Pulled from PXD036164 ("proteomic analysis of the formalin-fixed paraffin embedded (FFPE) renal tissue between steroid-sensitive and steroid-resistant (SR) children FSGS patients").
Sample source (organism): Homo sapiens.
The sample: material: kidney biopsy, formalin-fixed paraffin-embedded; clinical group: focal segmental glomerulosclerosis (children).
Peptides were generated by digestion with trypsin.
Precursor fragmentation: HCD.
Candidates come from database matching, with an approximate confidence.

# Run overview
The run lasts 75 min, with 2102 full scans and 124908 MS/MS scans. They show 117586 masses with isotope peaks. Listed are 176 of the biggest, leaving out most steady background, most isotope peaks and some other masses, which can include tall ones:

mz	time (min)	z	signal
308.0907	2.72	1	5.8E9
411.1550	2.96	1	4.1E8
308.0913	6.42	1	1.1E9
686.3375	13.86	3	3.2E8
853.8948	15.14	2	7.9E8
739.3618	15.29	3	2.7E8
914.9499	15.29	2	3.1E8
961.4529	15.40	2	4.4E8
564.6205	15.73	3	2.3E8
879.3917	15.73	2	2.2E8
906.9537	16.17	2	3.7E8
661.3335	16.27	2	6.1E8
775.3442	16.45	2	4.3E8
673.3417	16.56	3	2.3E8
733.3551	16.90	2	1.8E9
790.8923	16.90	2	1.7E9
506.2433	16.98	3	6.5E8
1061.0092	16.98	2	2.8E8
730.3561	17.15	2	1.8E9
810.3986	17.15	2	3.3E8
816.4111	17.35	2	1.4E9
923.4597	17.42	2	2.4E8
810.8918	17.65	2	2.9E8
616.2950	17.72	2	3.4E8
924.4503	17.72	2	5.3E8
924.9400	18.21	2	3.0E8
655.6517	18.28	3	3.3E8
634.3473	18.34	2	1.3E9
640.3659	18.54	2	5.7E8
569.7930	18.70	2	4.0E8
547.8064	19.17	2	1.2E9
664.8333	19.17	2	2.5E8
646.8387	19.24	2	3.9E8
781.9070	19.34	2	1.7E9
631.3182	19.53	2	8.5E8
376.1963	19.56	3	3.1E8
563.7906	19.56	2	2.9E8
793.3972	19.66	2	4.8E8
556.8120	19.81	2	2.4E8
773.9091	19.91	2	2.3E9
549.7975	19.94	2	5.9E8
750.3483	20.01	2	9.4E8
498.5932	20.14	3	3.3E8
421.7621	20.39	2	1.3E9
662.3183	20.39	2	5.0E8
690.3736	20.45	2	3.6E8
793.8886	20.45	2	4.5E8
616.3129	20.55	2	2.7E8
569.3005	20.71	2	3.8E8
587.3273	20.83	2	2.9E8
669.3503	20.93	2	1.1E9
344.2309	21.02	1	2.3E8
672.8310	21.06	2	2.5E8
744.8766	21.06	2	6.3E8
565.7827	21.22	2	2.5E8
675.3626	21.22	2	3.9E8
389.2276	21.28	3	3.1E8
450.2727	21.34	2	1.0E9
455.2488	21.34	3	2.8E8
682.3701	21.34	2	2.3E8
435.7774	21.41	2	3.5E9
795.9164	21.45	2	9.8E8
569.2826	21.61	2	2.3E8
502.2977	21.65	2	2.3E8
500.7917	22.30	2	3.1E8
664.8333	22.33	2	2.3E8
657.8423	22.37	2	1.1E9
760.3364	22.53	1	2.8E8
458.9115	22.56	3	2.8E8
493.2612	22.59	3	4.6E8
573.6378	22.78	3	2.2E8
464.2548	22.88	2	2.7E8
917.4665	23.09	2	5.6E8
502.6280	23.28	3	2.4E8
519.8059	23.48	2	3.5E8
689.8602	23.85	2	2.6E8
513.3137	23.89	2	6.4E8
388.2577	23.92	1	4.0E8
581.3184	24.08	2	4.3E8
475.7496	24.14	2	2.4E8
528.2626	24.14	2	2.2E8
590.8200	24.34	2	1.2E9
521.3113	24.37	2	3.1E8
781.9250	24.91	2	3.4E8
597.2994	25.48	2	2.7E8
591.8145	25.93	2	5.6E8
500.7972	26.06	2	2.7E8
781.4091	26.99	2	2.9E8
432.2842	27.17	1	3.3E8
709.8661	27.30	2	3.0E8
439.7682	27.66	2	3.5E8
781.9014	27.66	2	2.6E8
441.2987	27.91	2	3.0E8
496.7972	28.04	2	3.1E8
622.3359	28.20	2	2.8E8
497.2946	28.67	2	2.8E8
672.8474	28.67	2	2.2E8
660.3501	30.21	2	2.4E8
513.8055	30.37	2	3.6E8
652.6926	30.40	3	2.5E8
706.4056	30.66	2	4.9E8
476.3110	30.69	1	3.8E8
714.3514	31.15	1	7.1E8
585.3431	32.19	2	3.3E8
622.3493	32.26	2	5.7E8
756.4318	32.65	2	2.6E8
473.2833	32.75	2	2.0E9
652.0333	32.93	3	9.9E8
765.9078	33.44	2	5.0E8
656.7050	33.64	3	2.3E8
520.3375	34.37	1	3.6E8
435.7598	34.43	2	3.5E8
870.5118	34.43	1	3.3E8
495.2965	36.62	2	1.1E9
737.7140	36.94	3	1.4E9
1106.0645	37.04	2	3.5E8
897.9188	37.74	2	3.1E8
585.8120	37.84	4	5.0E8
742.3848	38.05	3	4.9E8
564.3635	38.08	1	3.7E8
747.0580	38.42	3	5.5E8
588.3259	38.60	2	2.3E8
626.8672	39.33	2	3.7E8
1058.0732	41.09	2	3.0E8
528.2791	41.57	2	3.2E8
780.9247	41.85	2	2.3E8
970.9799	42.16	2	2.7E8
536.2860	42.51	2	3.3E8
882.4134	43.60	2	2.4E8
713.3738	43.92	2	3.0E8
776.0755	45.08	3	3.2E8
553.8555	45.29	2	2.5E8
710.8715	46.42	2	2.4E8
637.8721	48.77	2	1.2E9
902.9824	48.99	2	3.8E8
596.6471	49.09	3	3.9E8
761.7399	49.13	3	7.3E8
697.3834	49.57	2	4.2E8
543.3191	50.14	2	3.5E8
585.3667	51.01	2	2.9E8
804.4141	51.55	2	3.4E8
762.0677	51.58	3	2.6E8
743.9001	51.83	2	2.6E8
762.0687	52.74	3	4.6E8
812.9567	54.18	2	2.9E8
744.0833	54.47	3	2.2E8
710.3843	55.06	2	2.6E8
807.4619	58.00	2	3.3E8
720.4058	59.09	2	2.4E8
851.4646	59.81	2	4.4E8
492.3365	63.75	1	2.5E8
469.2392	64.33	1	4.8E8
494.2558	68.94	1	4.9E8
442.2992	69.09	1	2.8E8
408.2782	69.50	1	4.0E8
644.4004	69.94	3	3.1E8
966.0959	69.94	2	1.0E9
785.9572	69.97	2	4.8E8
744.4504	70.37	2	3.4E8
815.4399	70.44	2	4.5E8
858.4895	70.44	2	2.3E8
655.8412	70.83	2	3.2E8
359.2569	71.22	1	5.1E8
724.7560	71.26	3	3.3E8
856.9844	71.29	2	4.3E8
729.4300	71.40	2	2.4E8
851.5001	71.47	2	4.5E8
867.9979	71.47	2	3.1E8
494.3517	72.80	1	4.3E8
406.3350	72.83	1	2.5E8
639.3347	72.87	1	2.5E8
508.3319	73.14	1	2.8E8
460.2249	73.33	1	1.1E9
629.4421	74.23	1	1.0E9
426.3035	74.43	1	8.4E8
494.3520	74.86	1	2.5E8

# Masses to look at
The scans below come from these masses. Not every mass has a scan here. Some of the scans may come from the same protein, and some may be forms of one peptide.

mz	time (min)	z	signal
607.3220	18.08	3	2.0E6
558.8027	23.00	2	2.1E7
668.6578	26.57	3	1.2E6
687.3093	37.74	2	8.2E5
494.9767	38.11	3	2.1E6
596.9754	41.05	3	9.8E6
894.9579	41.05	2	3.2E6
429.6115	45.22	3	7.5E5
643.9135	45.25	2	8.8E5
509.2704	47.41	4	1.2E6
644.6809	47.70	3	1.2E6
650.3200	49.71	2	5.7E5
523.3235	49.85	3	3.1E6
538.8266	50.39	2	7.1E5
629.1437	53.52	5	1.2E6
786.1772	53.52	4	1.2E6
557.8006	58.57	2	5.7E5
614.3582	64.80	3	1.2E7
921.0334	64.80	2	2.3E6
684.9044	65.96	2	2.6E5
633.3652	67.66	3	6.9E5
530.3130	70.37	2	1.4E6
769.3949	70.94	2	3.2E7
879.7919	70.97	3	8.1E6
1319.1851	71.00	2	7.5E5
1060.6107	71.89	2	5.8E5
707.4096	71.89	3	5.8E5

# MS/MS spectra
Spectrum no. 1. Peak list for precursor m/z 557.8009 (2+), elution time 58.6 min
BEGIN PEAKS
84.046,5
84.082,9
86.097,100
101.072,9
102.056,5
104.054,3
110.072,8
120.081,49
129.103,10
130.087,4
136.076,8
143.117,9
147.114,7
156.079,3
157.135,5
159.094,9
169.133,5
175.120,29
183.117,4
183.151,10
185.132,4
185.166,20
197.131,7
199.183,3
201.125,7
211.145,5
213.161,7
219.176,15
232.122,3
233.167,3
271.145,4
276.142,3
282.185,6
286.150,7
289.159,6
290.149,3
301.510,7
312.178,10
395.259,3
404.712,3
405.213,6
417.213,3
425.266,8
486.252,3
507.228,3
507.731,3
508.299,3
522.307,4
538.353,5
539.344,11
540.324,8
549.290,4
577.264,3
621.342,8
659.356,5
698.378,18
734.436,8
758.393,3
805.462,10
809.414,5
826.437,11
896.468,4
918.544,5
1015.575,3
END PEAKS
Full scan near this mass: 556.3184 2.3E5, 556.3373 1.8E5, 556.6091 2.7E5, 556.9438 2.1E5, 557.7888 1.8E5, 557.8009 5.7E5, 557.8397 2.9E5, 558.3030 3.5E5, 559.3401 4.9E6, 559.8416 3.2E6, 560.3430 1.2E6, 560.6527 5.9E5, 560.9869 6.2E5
Hits:
- (fo)-LFQC(cam)LLHR (confidence 0.85)
- none of these (confidence 0.15)
Matched peaks: 84.05 -> imm. Q-NH3; 86.10 -> imm. L/I; 101.07 -> imm. Q; 110.07 -> imm. H; 120.08 -> imm. F; 175.12 -> y1; 271.15 -> b2-H2O; 289.16 -> b2; 312.18 -> y2; 405.21 -> y6-NH3²⁺; 417.21 -> b3; 425.27 -> y3; 538.35 -> y4; 549.29 -> prec-NH3²⁺; 698.38 -> y5; 809.41 -> y6-NH3; 826.44 -> y6

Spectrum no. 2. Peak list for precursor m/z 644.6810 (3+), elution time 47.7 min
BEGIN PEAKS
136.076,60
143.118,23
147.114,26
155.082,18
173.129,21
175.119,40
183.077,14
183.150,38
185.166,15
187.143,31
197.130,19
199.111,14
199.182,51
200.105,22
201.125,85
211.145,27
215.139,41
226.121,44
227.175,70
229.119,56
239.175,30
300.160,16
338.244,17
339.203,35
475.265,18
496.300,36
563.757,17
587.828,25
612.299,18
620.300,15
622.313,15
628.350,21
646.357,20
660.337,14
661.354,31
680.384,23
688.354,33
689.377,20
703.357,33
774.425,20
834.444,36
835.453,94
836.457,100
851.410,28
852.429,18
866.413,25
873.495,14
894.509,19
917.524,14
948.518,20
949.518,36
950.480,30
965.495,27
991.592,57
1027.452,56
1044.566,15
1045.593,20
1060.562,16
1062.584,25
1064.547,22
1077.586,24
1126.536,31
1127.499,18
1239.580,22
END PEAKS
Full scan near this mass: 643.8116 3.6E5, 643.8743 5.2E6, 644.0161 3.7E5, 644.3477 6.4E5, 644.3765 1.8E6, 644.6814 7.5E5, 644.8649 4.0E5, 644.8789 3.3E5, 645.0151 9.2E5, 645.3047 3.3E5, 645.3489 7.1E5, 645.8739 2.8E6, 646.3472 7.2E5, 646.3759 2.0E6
Hits:
- AQGPILLIVGQDDHNWR (confidence 0.90)
Matched peaks: 175.12 -> y1; 183.08 -> b2-NH3; 200.11 -> b2; 563.76 -> y9²⁺; 612.30 -> y4; 620.30 -> y10²⁺; 1027.45 -> y8; 1239.58 -> y10

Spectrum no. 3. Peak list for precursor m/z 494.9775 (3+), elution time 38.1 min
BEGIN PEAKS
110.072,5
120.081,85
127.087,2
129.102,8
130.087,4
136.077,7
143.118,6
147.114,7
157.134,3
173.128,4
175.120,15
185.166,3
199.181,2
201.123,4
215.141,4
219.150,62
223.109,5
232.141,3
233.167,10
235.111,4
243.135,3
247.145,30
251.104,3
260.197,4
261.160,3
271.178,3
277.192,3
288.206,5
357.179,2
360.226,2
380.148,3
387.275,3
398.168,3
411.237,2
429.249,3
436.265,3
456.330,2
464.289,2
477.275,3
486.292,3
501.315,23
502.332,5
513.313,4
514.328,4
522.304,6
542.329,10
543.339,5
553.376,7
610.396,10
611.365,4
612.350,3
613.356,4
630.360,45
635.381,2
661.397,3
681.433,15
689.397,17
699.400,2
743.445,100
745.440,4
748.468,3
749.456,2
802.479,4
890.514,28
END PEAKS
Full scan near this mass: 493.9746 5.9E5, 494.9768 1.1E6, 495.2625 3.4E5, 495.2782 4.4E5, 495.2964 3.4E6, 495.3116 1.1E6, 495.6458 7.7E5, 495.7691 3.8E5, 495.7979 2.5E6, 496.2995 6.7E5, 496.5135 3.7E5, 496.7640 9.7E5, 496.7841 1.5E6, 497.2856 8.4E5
Hits:
- K(me)QGTIFLAGPPLVK (confidence 0.90)
Matched peaks: 120.08 -> imm. F; 127.09 -> b2-H2O²⁺; 129.10 -> y1-H2O; 130.09 -> y1-NH3; 147.11 -> y1; 271.18 -> b2; 277.19 -> y5²⁺; 411.24 -> b4-H2O; 429.25 -> b4; 456.33 -> y4; 542.33 -> b5; 553.38 -> y5; 610.40 -> y6; 681.43 -> y7; 689.40 -> b6; 802.48 -> b7

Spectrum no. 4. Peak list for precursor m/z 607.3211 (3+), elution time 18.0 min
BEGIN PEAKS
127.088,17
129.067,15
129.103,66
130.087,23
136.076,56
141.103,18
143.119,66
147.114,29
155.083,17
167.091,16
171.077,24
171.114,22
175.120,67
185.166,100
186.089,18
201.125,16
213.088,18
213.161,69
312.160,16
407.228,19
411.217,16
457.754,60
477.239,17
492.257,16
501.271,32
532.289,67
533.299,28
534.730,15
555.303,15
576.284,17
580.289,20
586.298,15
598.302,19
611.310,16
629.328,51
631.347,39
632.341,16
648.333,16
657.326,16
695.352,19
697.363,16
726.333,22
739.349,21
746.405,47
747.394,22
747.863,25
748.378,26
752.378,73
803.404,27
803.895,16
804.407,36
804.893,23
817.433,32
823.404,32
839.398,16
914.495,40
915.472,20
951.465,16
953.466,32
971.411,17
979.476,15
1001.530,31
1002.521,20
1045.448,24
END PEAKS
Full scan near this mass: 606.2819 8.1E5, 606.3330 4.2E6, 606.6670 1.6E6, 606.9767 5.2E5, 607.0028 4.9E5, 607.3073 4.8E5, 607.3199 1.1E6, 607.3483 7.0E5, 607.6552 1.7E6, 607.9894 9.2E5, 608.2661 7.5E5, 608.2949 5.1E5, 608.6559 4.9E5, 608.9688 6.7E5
Hits:
- VILGSEAAQQH(cam)PEEVR (confidence 0.40)
- none of these (confidence 0.60)
Matched peaks: 175.12 -> y1; 185.17 -> a2; 213.16 -> b2; 611.31 -> y10²⁺; 629.33 -> y5; 739.35 -> y13-NH3²⁺; 747.86 -> y13²⁺; 804.41 -> y14²⁺; 823.40 -> y6; 951.47 -> y7

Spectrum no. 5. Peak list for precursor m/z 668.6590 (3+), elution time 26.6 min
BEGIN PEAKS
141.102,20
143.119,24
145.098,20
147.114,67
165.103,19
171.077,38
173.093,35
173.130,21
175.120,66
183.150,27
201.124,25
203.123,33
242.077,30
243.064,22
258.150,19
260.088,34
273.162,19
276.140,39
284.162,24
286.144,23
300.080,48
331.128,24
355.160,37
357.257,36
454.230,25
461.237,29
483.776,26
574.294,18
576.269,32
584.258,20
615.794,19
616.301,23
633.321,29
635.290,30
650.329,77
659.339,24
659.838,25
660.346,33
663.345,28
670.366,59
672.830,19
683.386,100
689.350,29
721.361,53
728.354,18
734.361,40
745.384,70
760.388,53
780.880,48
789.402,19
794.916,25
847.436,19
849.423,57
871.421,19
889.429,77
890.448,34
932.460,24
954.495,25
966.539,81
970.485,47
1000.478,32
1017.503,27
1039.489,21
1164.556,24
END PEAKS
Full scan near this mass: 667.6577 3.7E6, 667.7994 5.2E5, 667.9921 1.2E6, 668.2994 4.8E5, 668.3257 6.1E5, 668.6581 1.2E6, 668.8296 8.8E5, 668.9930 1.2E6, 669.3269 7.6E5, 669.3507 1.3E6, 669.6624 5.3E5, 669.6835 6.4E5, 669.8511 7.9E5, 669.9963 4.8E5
Hits:
- GSDALSETSSVSHIEDLEK (confidence 0.90)
Matched peaks: 147.11 -> y1; 242.08 -> b3-H2O; 258.15 -> y2-H2O; 260.09 -> b3; 331.13 -> b4; 633.32 -> y5; 672.83 -> y12²⁺; 728.35 -> y13-H2O²⁺; 780.88 -> y14²⁺; 970.49 -> y8
Likely also present: TAFQEALDAAGDK/2 at m/z 668.83, with 173.09 -> b2; 461.24 -> y5; 576.27 -> y6; 689.35 -> y7; 760.39 -> y8; 889.43 -> y9; 1164.56 -> y11

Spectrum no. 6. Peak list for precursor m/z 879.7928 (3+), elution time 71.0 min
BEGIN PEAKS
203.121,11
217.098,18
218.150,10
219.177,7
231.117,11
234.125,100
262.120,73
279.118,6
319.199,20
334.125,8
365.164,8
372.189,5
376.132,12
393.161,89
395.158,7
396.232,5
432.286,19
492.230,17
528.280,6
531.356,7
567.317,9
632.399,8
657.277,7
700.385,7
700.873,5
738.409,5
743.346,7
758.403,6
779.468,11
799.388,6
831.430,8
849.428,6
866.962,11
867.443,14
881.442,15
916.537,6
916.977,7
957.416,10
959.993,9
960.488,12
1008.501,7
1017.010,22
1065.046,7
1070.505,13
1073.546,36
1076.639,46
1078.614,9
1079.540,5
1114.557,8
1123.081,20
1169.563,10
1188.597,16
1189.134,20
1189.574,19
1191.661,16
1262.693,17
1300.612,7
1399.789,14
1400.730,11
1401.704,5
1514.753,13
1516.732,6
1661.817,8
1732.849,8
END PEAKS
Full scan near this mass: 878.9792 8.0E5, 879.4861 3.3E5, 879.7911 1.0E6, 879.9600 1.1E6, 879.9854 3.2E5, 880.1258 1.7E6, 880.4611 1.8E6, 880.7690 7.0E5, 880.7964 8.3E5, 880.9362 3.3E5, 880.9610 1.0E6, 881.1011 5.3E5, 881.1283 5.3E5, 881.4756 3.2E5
Hits:
- NFMVINSVAFDHADPSIFTVLTAK (confidence 0.99)
Matched peaks: 203.12 -> internal-MV-CO; 218.15 -> y2; 231.12 -> internal-MV; 234.13 -> a2; 262.12 -> b2; 279.12 -> internal-FM; 319.20 -> y3; 365.16 -> a3; 372.19 -> internal-NSVA; 376.13 -> b3-NH3; 393.16 -> b3; 432.29 -> y4; 492.23 -> b4; 531.36 -> y5; 632.40 -> y6; 700.39 -> y13²⁺; 779.47 -> y7; 831.43 -> y15²⁺; 866.96 -> y16²⁺; 959.99 -> y18²⁺; 960.49 -> y18²⁺ 13C; 1008.50 -> y19-NH3²⁺; 1017.01 -> y19²⁺; 1065.05 -> y20-NH3²⁺; 1073.55 -> y20²⁺; 1076.64 -> y10; 1123.08 -> y21²⁺; 1188.60 -> y22²⁺; 1191.66 -> y11; 1262.69 -> y12

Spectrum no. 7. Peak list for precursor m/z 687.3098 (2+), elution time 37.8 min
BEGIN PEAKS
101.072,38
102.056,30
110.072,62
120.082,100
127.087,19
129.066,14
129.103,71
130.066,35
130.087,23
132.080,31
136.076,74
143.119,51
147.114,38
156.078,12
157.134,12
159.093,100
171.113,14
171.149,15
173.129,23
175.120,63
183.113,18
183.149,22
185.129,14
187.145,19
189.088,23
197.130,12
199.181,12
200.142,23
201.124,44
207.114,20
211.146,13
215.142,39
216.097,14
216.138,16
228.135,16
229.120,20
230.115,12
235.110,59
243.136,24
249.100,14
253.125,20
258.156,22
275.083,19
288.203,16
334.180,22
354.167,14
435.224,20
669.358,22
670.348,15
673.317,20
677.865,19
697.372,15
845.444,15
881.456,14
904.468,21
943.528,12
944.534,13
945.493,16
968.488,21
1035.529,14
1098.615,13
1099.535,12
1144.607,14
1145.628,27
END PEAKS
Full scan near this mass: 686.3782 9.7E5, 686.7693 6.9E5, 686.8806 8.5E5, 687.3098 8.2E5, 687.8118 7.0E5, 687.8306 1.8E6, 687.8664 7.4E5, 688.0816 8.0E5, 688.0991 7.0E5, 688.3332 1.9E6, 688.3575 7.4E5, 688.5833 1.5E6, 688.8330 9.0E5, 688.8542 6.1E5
Hits:
- NC(cam)MSEFM(ox)GLIR (confidence 0.90)
Matched peaks: 102.06 -> imm. E; 120.08 -> imm. F; 175.12 -> y1; 275.08 -> b2; 288.20 -> y2; 881.46 -> y7; 968.49 -> y8; 1035.53 -> y9-CH4SO; 1099.54 -> y9

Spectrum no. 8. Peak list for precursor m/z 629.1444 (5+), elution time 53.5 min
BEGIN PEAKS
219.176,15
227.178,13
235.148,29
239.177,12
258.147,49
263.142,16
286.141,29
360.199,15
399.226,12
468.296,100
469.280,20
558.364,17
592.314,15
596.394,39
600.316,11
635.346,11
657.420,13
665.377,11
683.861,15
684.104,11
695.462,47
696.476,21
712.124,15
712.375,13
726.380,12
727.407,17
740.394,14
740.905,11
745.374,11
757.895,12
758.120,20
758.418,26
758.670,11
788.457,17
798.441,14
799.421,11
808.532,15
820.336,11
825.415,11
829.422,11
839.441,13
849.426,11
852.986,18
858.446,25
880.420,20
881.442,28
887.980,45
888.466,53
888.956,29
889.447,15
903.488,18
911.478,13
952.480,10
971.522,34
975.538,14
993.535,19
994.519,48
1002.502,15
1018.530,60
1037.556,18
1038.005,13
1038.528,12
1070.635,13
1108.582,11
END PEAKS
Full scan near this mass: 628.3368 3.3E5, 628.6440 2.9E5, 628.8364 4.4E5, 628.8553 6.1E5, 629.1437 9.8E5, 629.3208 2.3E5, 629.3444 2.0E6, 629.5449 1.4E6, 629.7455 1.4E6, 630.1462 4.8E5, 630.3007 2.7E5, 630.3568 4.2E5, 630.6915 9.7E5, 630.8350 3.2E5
Hits:
- IAILHENFTTVKPEDAYEDFIVKPPVR (confidence 0.90)
Matched peaks: 468.30 -> y4; 592.31 -> y15³⁺; 596.39 -> y5; 695.46 -> y6; 808.53 -> y7; 839.44 -> y14²⁺; 849.43 -> b22³⁺; 1070.64 -> y9

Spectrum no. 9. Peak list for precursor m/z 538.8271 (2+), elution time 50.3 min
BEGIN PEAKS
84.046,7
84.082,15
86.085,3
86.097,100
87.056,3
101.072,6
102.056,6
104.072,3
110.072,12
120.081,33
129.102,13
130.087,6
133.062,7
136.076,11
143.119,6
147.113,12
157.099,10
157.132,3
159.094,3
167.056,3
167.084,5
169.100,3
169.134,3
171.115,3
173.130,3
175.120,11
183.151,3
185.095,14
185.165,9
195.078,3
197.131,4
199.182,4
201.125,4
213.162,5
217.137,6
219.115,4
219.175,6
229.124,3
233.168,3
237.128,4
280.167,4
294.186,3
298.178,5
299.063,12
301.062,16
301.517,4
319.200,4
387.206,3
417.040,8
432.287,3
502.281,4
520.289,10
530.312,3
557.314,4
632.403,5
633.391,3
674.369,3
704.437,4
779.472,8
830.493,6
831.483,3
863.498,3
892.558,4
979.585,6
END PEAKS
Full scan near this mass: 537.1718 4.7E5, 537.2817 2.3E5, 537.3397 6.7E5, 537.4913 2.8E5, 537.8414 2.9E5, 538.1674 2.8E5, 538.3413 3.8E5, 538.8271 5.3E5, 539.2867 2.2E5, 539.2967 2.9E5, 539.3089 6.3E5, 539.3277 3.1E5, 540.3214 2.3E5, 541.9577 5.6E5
Against scan 6, the neutral mass is about 1560.72 Da lighter. The peaks in common include that scan's y3, y4, y6 and y7.
Hits:
- PSIFTVLTAK (confidence 0.99)
Matched peaks: 84.08 -> imm. K-NH3; 86.10 -> imm. L/I; 120.08 -> imm. F; 129.10 -> y1-H2O; 130.09 -> y1-NH3; 147.11 -> y1; 157.10 -> a2; 167.08 -> b2-H2O; 185.10 -> b2; 185.17 -> internal-VL-CO; 201.13 -> y2-NH3; 213.16 -> internal-VL; 280.17 -> b3-H2O; 298.18 -> b3; 319.20 -> y3; 432.29 -> y4; 530.31 -> prec-NH3²⁺; 632.40 -> y6; 779.47 -> y7; 892.56 -> y8; 979.59 -> y9

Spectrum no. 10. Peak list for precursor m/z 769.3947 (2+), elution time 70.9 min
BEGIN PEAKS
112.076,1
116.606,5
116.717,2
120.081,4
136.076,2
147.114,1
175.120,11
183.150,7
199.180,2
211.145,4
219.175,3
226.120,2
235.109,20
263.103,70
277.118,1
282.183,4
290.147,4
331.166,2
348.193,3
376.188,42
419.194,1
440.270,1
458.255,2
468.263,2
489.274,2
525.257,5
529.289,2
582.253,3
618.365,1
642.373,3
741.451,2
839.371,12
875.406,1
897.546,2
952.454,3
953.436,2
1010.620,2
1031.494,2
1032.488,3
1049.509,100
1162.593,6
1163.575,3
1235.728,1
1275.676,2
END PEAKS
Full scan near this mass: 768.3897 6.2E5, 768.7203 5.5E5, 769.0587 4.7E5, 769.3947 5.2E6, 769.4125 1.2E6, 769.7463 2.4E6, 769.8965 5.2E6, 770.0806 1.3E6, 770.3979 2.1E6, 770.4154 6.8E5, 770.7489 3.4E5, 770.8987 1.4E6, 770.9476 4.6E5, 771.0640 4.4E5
Hits:
- DFLIPIAWYEDR (confidence 0.99)
Matched peaks: 120.08 -> imm. F; 136.08 -> imm. Y; 175.12 -> y1; 183.15 -> internal-IP-CO; 211.15 -> internal-IP; 235.11 -> a2; 263.10 -> b2; 282.18 -> internal-PIA; 290.15 -> y2; 348.19 -> a3; 376.19 -> b3; 419.19 -> y3; 468.26 -> internal-PIAW; 489.27 -> b4; 525.26 -> y8²⁺; 582.25 -> y4; 839.37 -> y6; 952.45 -> y7; 1031.49 -> y8-H2O; 1032.49 -> y8-NH3; 1049.51 -> y8; 1162.59 -> y9; 1275.68 -> y10

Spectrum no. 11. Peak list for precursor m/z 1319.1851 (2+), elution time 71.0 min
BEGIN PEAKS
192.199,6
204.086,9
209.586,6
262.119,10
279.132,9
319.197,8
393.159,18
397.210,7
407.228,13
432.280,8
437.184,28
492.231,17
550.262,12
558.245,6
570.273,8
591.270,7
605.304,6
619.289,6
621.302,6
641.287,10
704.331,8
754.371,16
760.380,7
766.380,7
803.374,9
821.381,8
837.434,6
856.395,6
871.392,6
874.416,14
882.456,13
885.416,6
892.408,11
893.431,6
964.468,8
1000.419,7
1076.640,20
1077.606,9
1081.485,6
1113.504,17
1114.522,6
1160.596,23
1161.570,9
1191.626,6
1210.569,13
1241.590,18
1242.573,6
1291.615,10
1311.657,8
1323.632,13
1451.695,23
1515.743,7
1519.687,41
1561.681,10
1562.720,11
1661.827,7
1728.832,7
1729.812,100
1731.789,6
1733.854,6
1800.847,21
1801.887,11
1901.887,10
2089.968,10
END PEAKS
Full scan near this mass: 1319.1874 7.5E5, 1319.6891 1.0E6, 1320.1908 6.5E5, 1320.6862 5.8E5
Same neutral mass as scan 6, in a different charge state and at about the same time. Recurring here: scan 6's b2, b3, b4, y3, y4 and y10.
Hits:
- NFMVINSVAFDHADPSIFTVLTAK (confidence 0.90)
Matched peaks: 262.12 -> b2; 319.20 -> y3; 393.16 -> b3; 432.28 -> y4; 492.23 -> b4; 605.30 -> b5; 821.38 -> b15-NH3²⁺; 1076.64 -> y10; 1561.68 -> b14; 1661.83 -> y15; 2089.97 -> b19-NH3

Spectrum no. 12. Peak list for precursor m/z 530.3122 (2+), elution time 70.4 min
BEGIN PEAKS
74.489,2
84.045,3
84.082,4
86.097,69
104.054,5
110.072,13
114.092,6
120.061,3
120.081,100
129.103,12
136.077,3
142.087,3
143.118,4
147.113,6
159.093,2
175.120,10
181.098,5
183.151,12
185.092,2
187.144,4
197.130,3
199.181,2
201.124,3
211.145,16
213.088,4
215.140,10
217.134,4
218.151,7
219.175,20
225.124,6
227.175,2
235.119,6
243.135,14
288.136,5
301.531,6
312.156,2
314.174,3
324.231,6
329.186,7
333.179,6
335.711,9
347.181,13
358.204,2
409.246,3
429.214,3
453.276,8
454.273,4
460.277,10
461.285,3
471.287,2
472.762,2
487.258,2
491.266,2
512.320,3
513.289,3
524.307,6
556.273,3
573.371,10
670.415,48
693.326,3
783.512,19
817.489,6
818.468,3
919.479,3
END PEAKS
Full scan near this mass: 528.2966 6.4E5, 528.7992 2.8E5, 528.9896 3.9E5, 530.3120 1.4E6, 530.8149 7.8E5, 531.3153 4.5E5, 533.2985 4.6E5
Hits:
- (fo)-TLFPLIEAK (confidence 0.85)
- none of these (confidence 0.15)
Matched peaks: 84.05 -> imm. E-H2O; 84.08 -> imm. K-NH3; 86.10 -> imm. L/I; 120.08 -> imm. F; 129.10 -> y1-H2O; 147.11 -> y1; 183.15 -> internal-PL-CO; 199.18 -> internal-LI-CO; 201.12 -> y2-NH3; 211.15 -> internal-PL; 215.14 -> a2; 218.15 -> y2; 225.12 -> b2-H2O; 227.18 -> internal-LI; 243.14 -> b2; 314.17 -> internal-IEA; 324.23 -> internal-PLI; 329.19 -> y3-H2O; 335.71 -> y6²⁺; 409.25 -> y7²⁺; 453.28 -> internal-PLIE; 460.28 -> y4; 487.26 -> b4; 524.31 -> internal-PLIEA; 670.42 -> y6; 817.49 -> y7

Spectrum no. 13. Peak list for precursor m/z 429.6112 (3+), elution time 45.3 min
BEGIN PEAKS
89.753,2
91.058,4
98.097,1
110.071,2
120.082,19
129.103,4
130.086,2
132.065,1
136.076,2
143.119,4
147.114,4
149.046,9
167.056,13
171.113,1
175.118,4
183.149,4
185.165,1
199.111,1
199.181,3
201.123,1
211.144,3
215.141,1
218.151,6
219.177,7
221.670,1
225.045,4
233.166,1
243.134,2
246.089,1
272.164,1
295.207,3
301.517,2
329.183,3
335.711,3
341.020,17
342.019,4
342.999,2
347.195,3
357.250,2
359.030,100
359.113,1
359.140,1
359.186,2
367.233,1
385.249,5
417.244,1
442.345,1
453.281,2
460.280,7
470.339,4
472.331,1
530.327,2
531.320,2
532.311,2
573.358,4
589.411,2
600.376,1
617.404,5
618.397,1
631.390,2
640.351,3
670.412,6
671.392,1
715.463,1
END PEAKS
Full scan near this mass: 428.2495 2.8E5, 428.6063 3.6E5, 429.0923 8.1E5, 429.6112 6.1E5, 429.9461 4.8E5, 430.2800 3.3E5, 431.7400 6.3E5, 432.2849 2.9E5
Relative to scan 12, the neutral mass is about 227.20 Da heavier. The peaks in common include scan 12's y1, y2, y4, y6 and y6²⁺. Shifted by that mass: that scan's b2 to 470.34 (b4 here).
Hits:
- IK(me)TLFPLIEAK (confidence 0.85)
- none of these (confidence 0.15)
Matched peaks: 120.08 -> imm. F; 129.10 -> y1-H2O; 130.09 -> y1-NH3; 147.11 -> y1; 201.12 -> y2-NH3; 218.15 -> y2; 329.18 -> y3-H2O; 335.71 -> y6²⁺; 347.20 -> y3; 357.25 -> b3; 460.28 -> y4; 470.34 -> b4; 573.36 -> y5; 589.41 -> a5; 600.38 -> b5-NH3; 617.40 -> b5; 670.41 -> y6

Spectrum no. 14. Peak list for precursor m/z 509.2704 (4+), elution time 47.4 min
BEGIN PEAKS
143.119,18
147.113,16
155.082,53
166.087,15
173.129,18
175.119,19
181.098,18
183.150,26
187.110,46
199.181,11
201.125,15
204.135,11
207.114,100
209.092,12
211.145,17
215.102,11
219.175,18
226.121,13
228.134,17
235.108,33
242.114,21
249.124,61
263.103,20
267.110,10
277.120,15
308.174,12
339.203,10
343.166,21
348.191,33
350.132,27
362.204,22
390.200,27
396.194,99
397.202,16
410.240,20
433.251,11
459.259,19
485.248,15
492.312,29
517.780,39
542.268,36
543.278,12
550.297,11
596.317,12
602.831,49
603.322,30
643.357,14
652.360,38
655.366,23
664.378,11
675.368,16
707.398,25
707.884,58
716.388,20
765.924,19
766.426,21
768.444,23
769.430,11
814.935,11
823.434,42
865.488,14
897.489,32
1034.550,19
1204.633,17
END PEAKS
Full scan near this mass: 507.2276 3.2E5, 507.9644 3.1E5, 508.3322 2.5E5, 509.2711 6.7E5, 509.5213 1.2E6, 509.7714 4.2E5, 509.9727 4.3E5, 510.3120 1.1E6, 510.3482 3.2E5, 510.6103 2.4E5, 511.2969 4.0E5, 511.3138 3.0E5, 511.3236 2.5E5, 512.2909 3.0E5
Hits:
- GPSFDVQVGLHELLGHGSGK (confidence 0.99)
Matched peaks: 147.11 -> y1; 155.08 -> b2; 166.09 -> y4-NH3²⁺; 187.11 -> y2-NH3; 204.14 -> y2; 242.11 -> b3; 308.17 -> internal-GLH; 348.19 -> y4; 350.13 -> internal-SFD; 485.25 -> y5; 517.78 -> y10²⁺; 542.27 -> y6; 602.83 -> y12²⁺; 643.36 -> y13-H2O²⁺; 652.36 -> y13²⁺; 707.88 -> y14-NH3²⁺; 716.39 -> y14²⁺; 765.92 -> y15²⁺; 766.43 -> y15²⁺ 13C; 768.44 -> y8; 814.94 -> y16-NH3²⁺; 823.43 -> y16²⁺; 897.49 -> y9; 1034.55 -> y10; 1204.63 -> y12
Likely also present: EPPLLLGVLHPNTK/3 at m/z 509.97, with 362.20 -> y3; 459.26 -> y4; 596.32 -> y5; 865.49 -> y8

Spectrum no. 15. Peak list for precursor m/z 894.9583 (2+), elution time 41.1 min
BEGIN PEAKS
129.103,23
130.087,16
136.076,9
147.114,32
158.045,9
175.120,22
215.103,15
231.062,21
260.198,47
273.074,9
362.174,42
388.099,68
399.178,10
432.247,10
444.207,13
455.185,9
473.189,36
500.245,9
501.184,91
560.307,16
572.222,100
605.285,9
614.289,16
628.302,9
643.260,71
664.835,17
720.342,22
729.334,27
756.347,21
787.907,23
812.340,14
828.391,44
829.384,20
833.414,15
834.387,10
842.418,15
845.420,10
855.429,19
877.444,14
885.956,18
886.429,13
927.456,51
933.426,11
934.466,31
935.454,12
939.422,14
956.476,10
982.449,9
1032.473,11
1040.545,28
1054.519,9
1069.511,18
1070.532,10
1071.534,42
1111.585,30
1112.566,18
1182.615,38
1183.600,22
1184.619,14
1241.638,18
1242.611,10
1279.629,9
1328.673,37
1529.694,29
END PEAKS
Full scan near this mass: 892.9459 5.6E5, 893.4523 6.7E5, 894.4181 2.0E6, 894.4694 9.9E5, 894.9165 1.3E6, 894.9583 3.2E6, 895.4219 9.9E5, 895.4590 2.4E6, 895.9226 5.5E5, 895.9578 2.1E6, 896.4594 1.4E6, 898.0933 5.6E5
Hits:
- VDFVSGLHTLC(cam)GAGDIK (confidence 0.99)
Matched peaks: 129.10 -> y1-H2O; 130.09 -> y1-NH3; 147.11 -> y1; 215.10 -> b2; 260.20 -> y2; 362.17 -> b3; 432.25 -> y4; 560.31 -> y6; 605.29 -> b6; 664.84 -> y13²⁺; 720.34 -> y7; 756.35 -> b15-H2O²⁺; 787.91 -> y15²⁺; 833.41 -> y8; 845.42 -> y16²⁺; 855.43 -> b8; 885.96 -> prec-H2O²⁺; 886.43 -> prec-NH3²⁺; 934.47 -> y9; 956.48 -> b9; 1054.52 -> y10-NH3; 1071.53 -> y10; 1184.62 -> y11; 1241.64 -> y12; 1328.67 -> y13; 1529.69 -> b15

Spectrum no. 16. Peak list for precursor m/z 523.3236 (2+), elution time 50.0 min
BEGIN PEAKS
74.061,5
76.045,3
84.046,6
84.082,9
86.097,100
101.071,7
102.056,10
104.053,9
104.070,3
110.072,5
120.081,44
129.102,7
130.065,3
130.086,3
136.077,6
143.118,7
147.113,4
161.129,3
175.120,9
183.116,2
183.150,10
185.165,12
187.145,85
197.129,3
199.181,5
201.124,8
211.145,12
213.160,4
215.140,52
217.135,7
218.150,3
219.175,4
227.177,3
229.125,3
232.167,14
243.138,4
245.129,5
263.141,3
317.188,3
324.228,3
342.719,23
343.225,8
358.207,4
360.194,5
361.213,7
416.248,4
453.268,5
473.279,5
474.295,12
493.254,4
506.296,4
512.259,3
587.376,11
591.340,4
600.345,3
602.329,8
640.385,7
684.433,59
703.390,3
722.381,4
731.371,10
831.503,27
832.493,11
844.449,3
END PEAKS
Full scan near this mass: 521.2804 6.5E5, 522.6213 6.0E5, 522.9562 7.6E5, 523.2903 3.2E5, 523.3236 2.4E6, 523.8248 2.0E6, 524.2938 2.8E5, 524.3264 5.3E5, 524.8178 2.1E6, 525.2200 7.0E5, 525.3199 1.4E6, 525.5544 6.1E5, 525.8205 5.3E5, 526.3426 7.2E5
Hits:
- TLFPLIE(me)AK (confidence 0.80)
- none of these (confidence 0.20)
Matched peaks: 74.06 -> a1; 84.08 -> imm. K-NH3; 86.10 -> imm. L/I; 120.08 -> imm. F; 129.10 -> y1-H2O; 130.09 -> y1-NH3; 147.11 -> y1; 183.15 -> internal-PL-CO; 187.15 -> a2; 197.13 -> b2-H2O; 199.18 -> internal-LI-CO; 201.12 -> y2-NH3; 211.15 -> internal-PL; 215.14 -> b2; 217.14 -> internal-FP-CO; 218.15 -> y2; 227.18 -> internal-LI; 245.13 -> internal-FP; 324.23 -> internal-PLI; 342.72 -> y6²⁺; 361.21 -> y3; 416.25 -> y7²⁺; 474.30 -> y4; 587.38 -> y5; 684.43 -> y6; 831.50 -> y7

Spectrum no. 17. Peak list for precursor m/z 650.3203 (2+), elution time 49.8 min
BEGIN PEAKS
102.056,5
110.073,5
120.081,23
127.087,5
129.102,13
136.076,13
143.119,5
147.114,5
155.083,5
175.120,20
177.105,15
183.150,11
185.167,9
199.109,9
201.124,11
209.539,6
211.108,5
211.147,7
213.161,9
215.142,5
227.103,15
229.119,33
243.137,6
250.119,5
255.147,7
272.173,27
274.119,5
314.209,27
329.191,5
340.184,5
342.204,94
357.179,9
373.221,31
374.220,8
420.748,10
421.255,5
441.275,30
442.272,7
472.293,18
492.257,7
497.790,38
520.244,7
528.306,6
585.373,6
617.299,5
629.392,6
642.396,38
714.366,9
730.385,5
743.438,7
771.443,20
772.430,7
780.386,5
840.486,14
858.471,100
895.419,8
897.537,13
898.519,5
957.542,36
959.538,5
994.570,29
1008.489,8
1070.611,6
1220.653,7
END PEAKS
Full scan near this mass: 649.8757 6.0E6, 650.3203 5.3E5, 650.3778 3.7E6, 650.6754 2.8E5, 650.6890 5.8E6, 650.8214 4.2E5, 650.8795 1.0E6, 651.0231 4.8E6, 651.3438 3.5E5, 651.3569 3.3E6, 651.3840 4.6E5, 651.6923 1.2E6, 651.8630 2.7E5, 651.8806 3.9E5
Hits:
- (cam)-FSIDVFEETR (confidence 0.40)
- none of these (confidence 0.60)
Matched peaks: 102.06 -> imm. E; 120.08 -> imm. F; 175.12 -> y1; 177.11 -> a1; 274.12 -> b2-H2O; 520.24 -> b4; 780.39 -> y6; 895.42 -> b7; 1008.49 -> y8

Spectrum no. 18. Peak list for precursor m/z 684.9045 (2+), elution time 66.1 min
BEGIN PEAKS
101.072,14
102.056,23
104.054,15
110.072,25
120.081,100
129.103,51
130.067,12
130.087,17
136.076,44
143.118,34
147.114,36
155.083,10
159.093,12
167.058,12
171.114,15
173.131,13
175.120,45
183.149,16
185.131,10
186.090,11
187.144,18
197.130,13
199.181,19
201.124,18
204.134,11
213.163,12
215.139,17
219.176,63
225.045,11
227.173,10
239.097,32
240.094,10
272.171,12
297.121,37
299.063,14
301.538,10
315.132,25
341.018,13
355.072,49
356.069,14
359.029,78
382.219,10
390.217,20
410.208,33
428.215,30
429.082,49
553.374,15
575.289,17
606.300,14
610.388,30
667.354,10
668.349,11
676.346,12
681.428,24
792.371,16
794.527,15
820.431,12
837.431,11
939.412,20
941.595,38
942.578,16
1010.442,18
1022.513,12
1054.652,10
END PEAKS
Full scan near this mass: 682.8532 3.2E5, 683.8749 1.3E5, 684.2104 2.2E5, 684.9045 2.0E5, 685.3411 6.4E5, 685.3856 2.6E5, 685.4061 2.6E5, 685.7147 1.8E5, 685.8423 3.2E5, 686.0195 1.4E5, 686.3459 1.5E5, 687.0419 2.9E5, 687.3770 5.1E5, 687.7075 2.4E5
Compared with scan 3, the neutral mass is about 114.12 Da lighter. Recurring here: scan 3's y1, y5, y6 and y7. Moved by the same mass: scan 3's b4 to 315.13 (b3 here), b5 to 428.22 (b4 here), b6 to 575.29 (b5 here).
Hits:
- (fo)-QGTIFLAGPPLVK (confidence 0.90)
Matched peaks: 101.07 -> imm. Q; 120.08 -> imm. F; 129.10 -> y1-H2O; 130.09 -> y1-NH3; 147.11 -> y1; 186.09 -> a2; 297.12 -> b3-H2O; 315.13 -> b3; 410.21 -> b4-H2O; 428.22 -> b4; 553.37 -> y5; 575.29 -> b5; 610.39 -> y6; 681.43 -> y7; 794.53 -> y8; 941.60 -> y9; 1054.65 -> y10

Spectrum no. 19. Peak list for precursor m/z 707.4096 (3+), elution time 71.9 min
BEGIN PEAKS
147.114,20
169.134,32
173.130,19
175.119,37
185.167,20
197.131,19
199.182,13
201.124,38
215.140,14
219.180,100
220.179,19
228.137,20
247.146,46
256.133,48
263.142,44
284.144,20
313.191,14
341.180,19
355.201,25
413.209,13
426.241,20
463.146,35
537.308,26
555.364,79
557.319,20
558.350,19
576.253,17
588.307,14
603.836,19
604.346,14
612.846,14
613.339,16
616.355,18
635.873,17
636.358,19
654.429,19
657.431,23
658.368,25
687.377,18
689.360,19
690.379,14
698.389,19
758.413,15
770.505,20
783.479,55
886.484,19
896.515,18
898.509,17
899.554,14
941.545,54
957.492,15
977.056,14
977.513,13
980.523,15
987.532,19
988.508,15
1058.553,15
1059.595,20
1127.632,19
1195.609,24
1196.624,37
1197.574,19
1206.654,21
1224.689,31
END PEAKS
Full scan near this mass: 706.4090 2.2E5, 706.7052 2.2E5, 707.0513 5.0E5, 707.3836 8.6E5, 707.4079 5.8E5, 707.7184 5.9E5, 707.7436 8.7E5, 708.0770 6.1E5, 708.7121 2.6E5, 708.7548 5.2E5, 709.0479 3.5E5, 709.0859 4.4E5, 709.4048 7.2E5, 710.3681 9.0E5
Hits:
- FVLPVSGPVPWGTEVPGLIR (confidence 0.90)
Matched peaks: 175.12 -> y1; 247.15 -> b2; 537.31 -> internal-PVSGPV; 555.36 -> y5; 603.84 -> y11-H2O²⁺; 612.85 -> y11²⁺; 654.43 -> y6; 783.48 -> y7; 896.52 -> b9; 941.55 -> y9; 1127.63 -> y10; 1206.65 -> y11-H2O; 1224.69 -> y11

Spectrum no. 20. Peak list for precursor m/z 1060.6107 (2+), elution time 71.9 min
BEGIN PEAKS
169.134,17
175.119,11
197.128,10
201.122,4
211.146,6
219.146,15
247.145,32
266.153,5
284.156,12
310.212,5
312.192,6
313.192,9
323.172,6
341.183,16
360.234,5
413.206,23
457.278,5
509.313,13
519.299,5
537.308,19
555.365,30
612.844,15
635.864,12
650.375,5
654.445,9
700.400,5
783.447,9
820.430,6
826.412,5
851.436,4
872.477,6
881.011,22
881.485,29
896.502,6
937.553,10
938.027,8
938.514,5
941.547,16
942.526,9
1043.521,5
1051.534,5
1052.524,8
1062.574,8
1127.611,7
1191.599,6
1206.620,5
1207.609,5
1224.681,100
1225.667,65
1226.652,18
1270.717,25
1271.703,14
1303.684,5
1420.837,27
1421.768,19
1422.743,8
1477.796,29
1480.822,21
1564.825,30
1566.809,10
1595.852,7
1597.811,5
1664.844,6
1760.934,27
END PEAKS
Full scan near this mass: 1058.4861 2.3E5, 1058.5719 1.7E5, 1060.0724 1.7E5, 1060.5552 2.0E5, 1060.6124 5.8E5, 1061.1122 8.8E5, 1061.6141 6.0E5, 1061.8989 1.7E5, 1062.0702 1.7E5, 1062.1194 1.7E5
The same neutral mass as scan 19, at another charge and at about the same time. Shared peaks include that scan's b2, y1, y5, y9, y10, y11 and y11²⁺.
Hits:
- FVLPVSGPVPWGTEVPGLIR (confidence 0.99)
Matched peaks: 175.12 -> y1; 219.15 -> a2; 247.15 -> b2; 310.21 -> internal-VLP; 341.18 -> internal-PVSG; 360.23 -> b3; 457.28 -> b4; 537.31 -> internal-PVSGPV; 555.37 -> y5; 612.84 -> y11²⁺; 700.40 -> b7; 872.48 -> y17-NH3²⁺; 941.55 -> y9; 1127.61 -> y10; 1224.68 -> y11; 1477.80 -> y14; 1564.83 -> y15; 1760.93 -> y17

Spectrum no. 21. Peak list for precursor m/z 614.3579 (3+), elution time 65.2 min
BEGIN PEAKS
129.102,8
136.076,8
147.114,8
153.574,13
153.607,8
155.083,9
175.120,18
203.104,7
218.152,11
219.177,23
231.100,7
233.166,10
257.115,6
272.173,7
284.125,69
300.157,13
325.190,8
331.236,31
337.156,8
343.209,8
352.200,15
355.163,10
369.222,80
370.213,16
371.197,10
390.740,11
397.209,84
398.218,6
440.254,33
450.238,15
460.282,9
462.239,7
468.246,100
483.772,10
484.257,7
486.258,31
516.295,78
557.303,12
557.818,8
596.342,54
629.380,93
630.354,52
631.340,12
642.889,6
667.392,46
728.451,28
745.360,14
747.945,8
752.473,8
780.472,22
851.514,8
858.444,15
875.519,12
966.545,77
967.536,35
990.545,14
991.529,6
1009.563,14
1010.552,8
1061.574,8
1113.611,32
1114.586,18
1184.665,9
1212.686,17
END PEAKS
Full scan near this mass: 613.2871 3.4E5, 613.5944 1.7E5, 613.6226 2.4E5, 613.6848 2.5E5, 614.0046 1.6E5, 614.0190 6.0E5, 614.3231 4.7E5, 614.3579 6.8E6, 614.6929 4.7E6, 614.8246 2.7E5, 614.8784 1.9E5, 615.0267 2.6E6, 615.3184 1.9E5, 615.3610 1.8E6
Hits:
- SVRPGVAIADFVIFPPR (confidence 0.99)
Matched peaks: 155.08 -> internal-PG; 175.12 -> y1; 272.17 -> y2; 300.16 -> internal-IAD; 325.19 -> b7-H2O²⁺; 343.21 -> b3; 352.20 -> y3-NH3; 369.22 -> y3; 371.20 -> internal-AIAD; 390.74 -> b8²⁺; 440.25 -> b4; 483.77 -> b10²⁺; 516.30 -> y4; 557.30 -> b11²⁺; 596.34 -> b6; 629.38 -> y5; 667.39 -> b7; 728.45 -> y6; 780.47 -> b8; 851.51 -> b9; 875.52 -> y7; 966.55 -> b10; 990.55 -> y8; 1061.57 -> y9; 1113.61 -> b11; 1212.69 -> b12

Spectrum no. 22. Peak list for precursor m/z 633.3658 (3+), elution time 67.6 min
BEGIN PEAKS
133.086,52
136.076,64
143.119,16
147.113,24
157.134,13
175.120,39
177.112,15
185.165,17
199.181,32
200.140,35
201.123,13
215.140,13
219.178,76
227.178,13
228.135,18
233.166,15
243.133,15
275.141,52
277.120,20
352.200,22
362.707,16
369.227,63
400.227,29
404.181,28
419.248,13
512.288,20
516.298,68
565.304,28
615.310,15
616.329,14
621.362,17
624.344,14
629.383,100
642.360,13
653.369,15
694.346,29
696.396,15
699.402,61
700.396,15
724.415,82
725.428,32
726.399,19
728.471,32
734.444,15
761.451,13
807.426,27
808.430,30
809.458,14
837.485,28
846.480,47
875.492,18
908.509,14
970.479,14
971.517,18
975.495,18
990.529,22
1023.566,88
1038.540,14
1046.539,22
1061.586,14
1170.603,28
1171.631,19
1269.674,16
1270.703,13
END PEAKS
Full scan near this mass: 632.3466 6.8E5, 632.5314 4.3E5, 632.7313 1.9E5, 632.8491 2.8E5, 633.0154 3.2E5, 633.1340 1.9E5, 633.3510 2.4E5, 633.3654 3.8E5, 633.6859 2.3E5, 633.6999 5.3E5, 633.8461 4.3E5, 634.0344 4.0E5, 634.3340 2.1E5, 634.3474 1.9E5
Against scan 21, the neutral mass is about 57.02 Da heavier. Recurring here: that scan's y1, y3, y4, y5, y8 and y9. Shifted by that mass, divided by the ion's charge: that scan's b3 to 400.23, b6 to 653.37, b7 to 724.42, b8 to 837.49, b8²⁺ to 419.25.
Hits:
- (cam)-SVRPGVAIADFVIFPPR (confidence 0.50)
- none of these (confidence 0.50)
Matched peaks: 175.12 -> y1; 228.14 -> internal-GVA; 352.20 -> y3-NH3; 362.71 -> b7²⁺; 369.23 -> y3; 400.23 -> b3; 419.25 -> b8²⁺; 512.29 -> b10²⁺; 516.30 -> y4; 629.38 -> y5; 653.37 -> b6; 724.42 -> b7; 837.49 -> b8; 990.53 -> y8; 1023.57 -> b10; 1061.59 -> y9

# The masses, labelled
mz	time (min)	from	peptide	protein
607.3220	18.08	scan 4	VILGSEAAQQH(cam)PEEVR (only a guess)	DPP3, if the peptide is right
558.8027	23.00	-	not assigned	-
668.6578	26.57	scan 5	GSDALSETSSVSHIEDLEK	PDXDC1
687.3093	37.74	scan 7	NC(cam)MSEFM(ox)GLIR	HGD
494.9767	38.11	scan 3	K(me)QGTIFLAGPPLVK	MCCC2
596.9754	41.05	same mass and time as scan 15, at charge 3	VDFVSGLHTLC(cam)GAGDIK	HGD
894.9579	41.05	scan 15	VDFVSGLHTLC(cam)GAGDIK	HGD
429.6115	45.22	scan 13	IK(me)TLFPLIEAK	XRCC5
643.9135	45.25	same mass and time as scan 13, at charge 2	IK(me)TLFPLIEAK	XRCC5
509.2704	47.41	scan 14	GPSFDVQVGLHELLGHGSGK	DPP3
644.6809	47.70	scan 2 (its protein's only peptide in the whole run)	AQGPILLIVGQDDHNWR	ACOT4 (rests on one peptide)
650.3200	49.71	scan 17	(cam)-FSIDVFEETR (only a guess)	HGD, if the peptide is right
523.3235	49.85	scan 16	TLFPLIE(me)AK (uncertain)	XRCC5, if the peptide is right
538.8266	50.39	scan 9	PSIFTVLTAK	HGD
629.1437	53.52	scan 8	IAILHENFTTVKPEDAYEDFIVKPPVR	DYNC1LI2
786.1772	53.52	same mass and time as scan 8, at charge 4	IAILHENFTTVKPEDAYEDFIVKPPVR	DYNC1LI2
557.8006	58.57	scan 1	(fo)-LFQC(cam)LLHR	XRCC5
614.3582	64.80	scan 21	SVRPGVAIADFVIFPPR	HGD
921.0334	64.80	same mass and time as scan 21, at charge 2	SVRPGVAIADFVIFPPR	HGD
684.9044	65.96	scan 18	(fo)-QGTIFLAGPPLVK	MCCC2
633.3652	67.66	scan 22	(cam)-SVRPGVAIADFVIFPPR (uncertain)	HGD, if the peptide is right
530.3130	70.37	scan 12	(fo)-TLFPLIEAK	XRCC5
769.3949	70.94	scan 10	DFLIPIAWYEDR	HGD
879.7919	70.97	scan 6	NFMVINSVAFDHADPSIFTVLTAK	HGD
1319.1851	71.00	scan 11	NFMVINSVAFDHADPSIFTVLTAK	HGD
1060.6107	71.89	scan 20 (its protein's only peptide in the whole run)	FVLPVSGPVPWGTEVPGLIR	OSCP1 (rests on one peptide)
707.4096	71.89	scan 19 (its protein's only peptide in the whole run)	FVLPVSGPVPWGTEVPGLIR	OSCP1 (rests on one peptide)

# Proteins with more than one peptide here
- Scans 1, 12 and 13: 3 peptides of X-ray repair cross-complementing protein 5 (XRCC5, P13010). These scans cover residues 490-497 and 533-543 of its 732 residues. Scan 16 may belong here too.
- Scans 3 and 18: 2 peptides of Methylcrotonoyl-CoA carboxylase beta chain, mitochondrial (MCCC2, Q9HCC0). These scans cover residues 235-248 of its 563 residues.
- Scans 6, 7, 9, 10, 11, 15 and 21: 6 peptides of Homogentisate 1,2-dioxygenase (HGD, Q93099). These scans cover residues 110-126, 226-237, 281-321 and 337-347 of its 445 residues. Scans 17 and 22 may belong here too.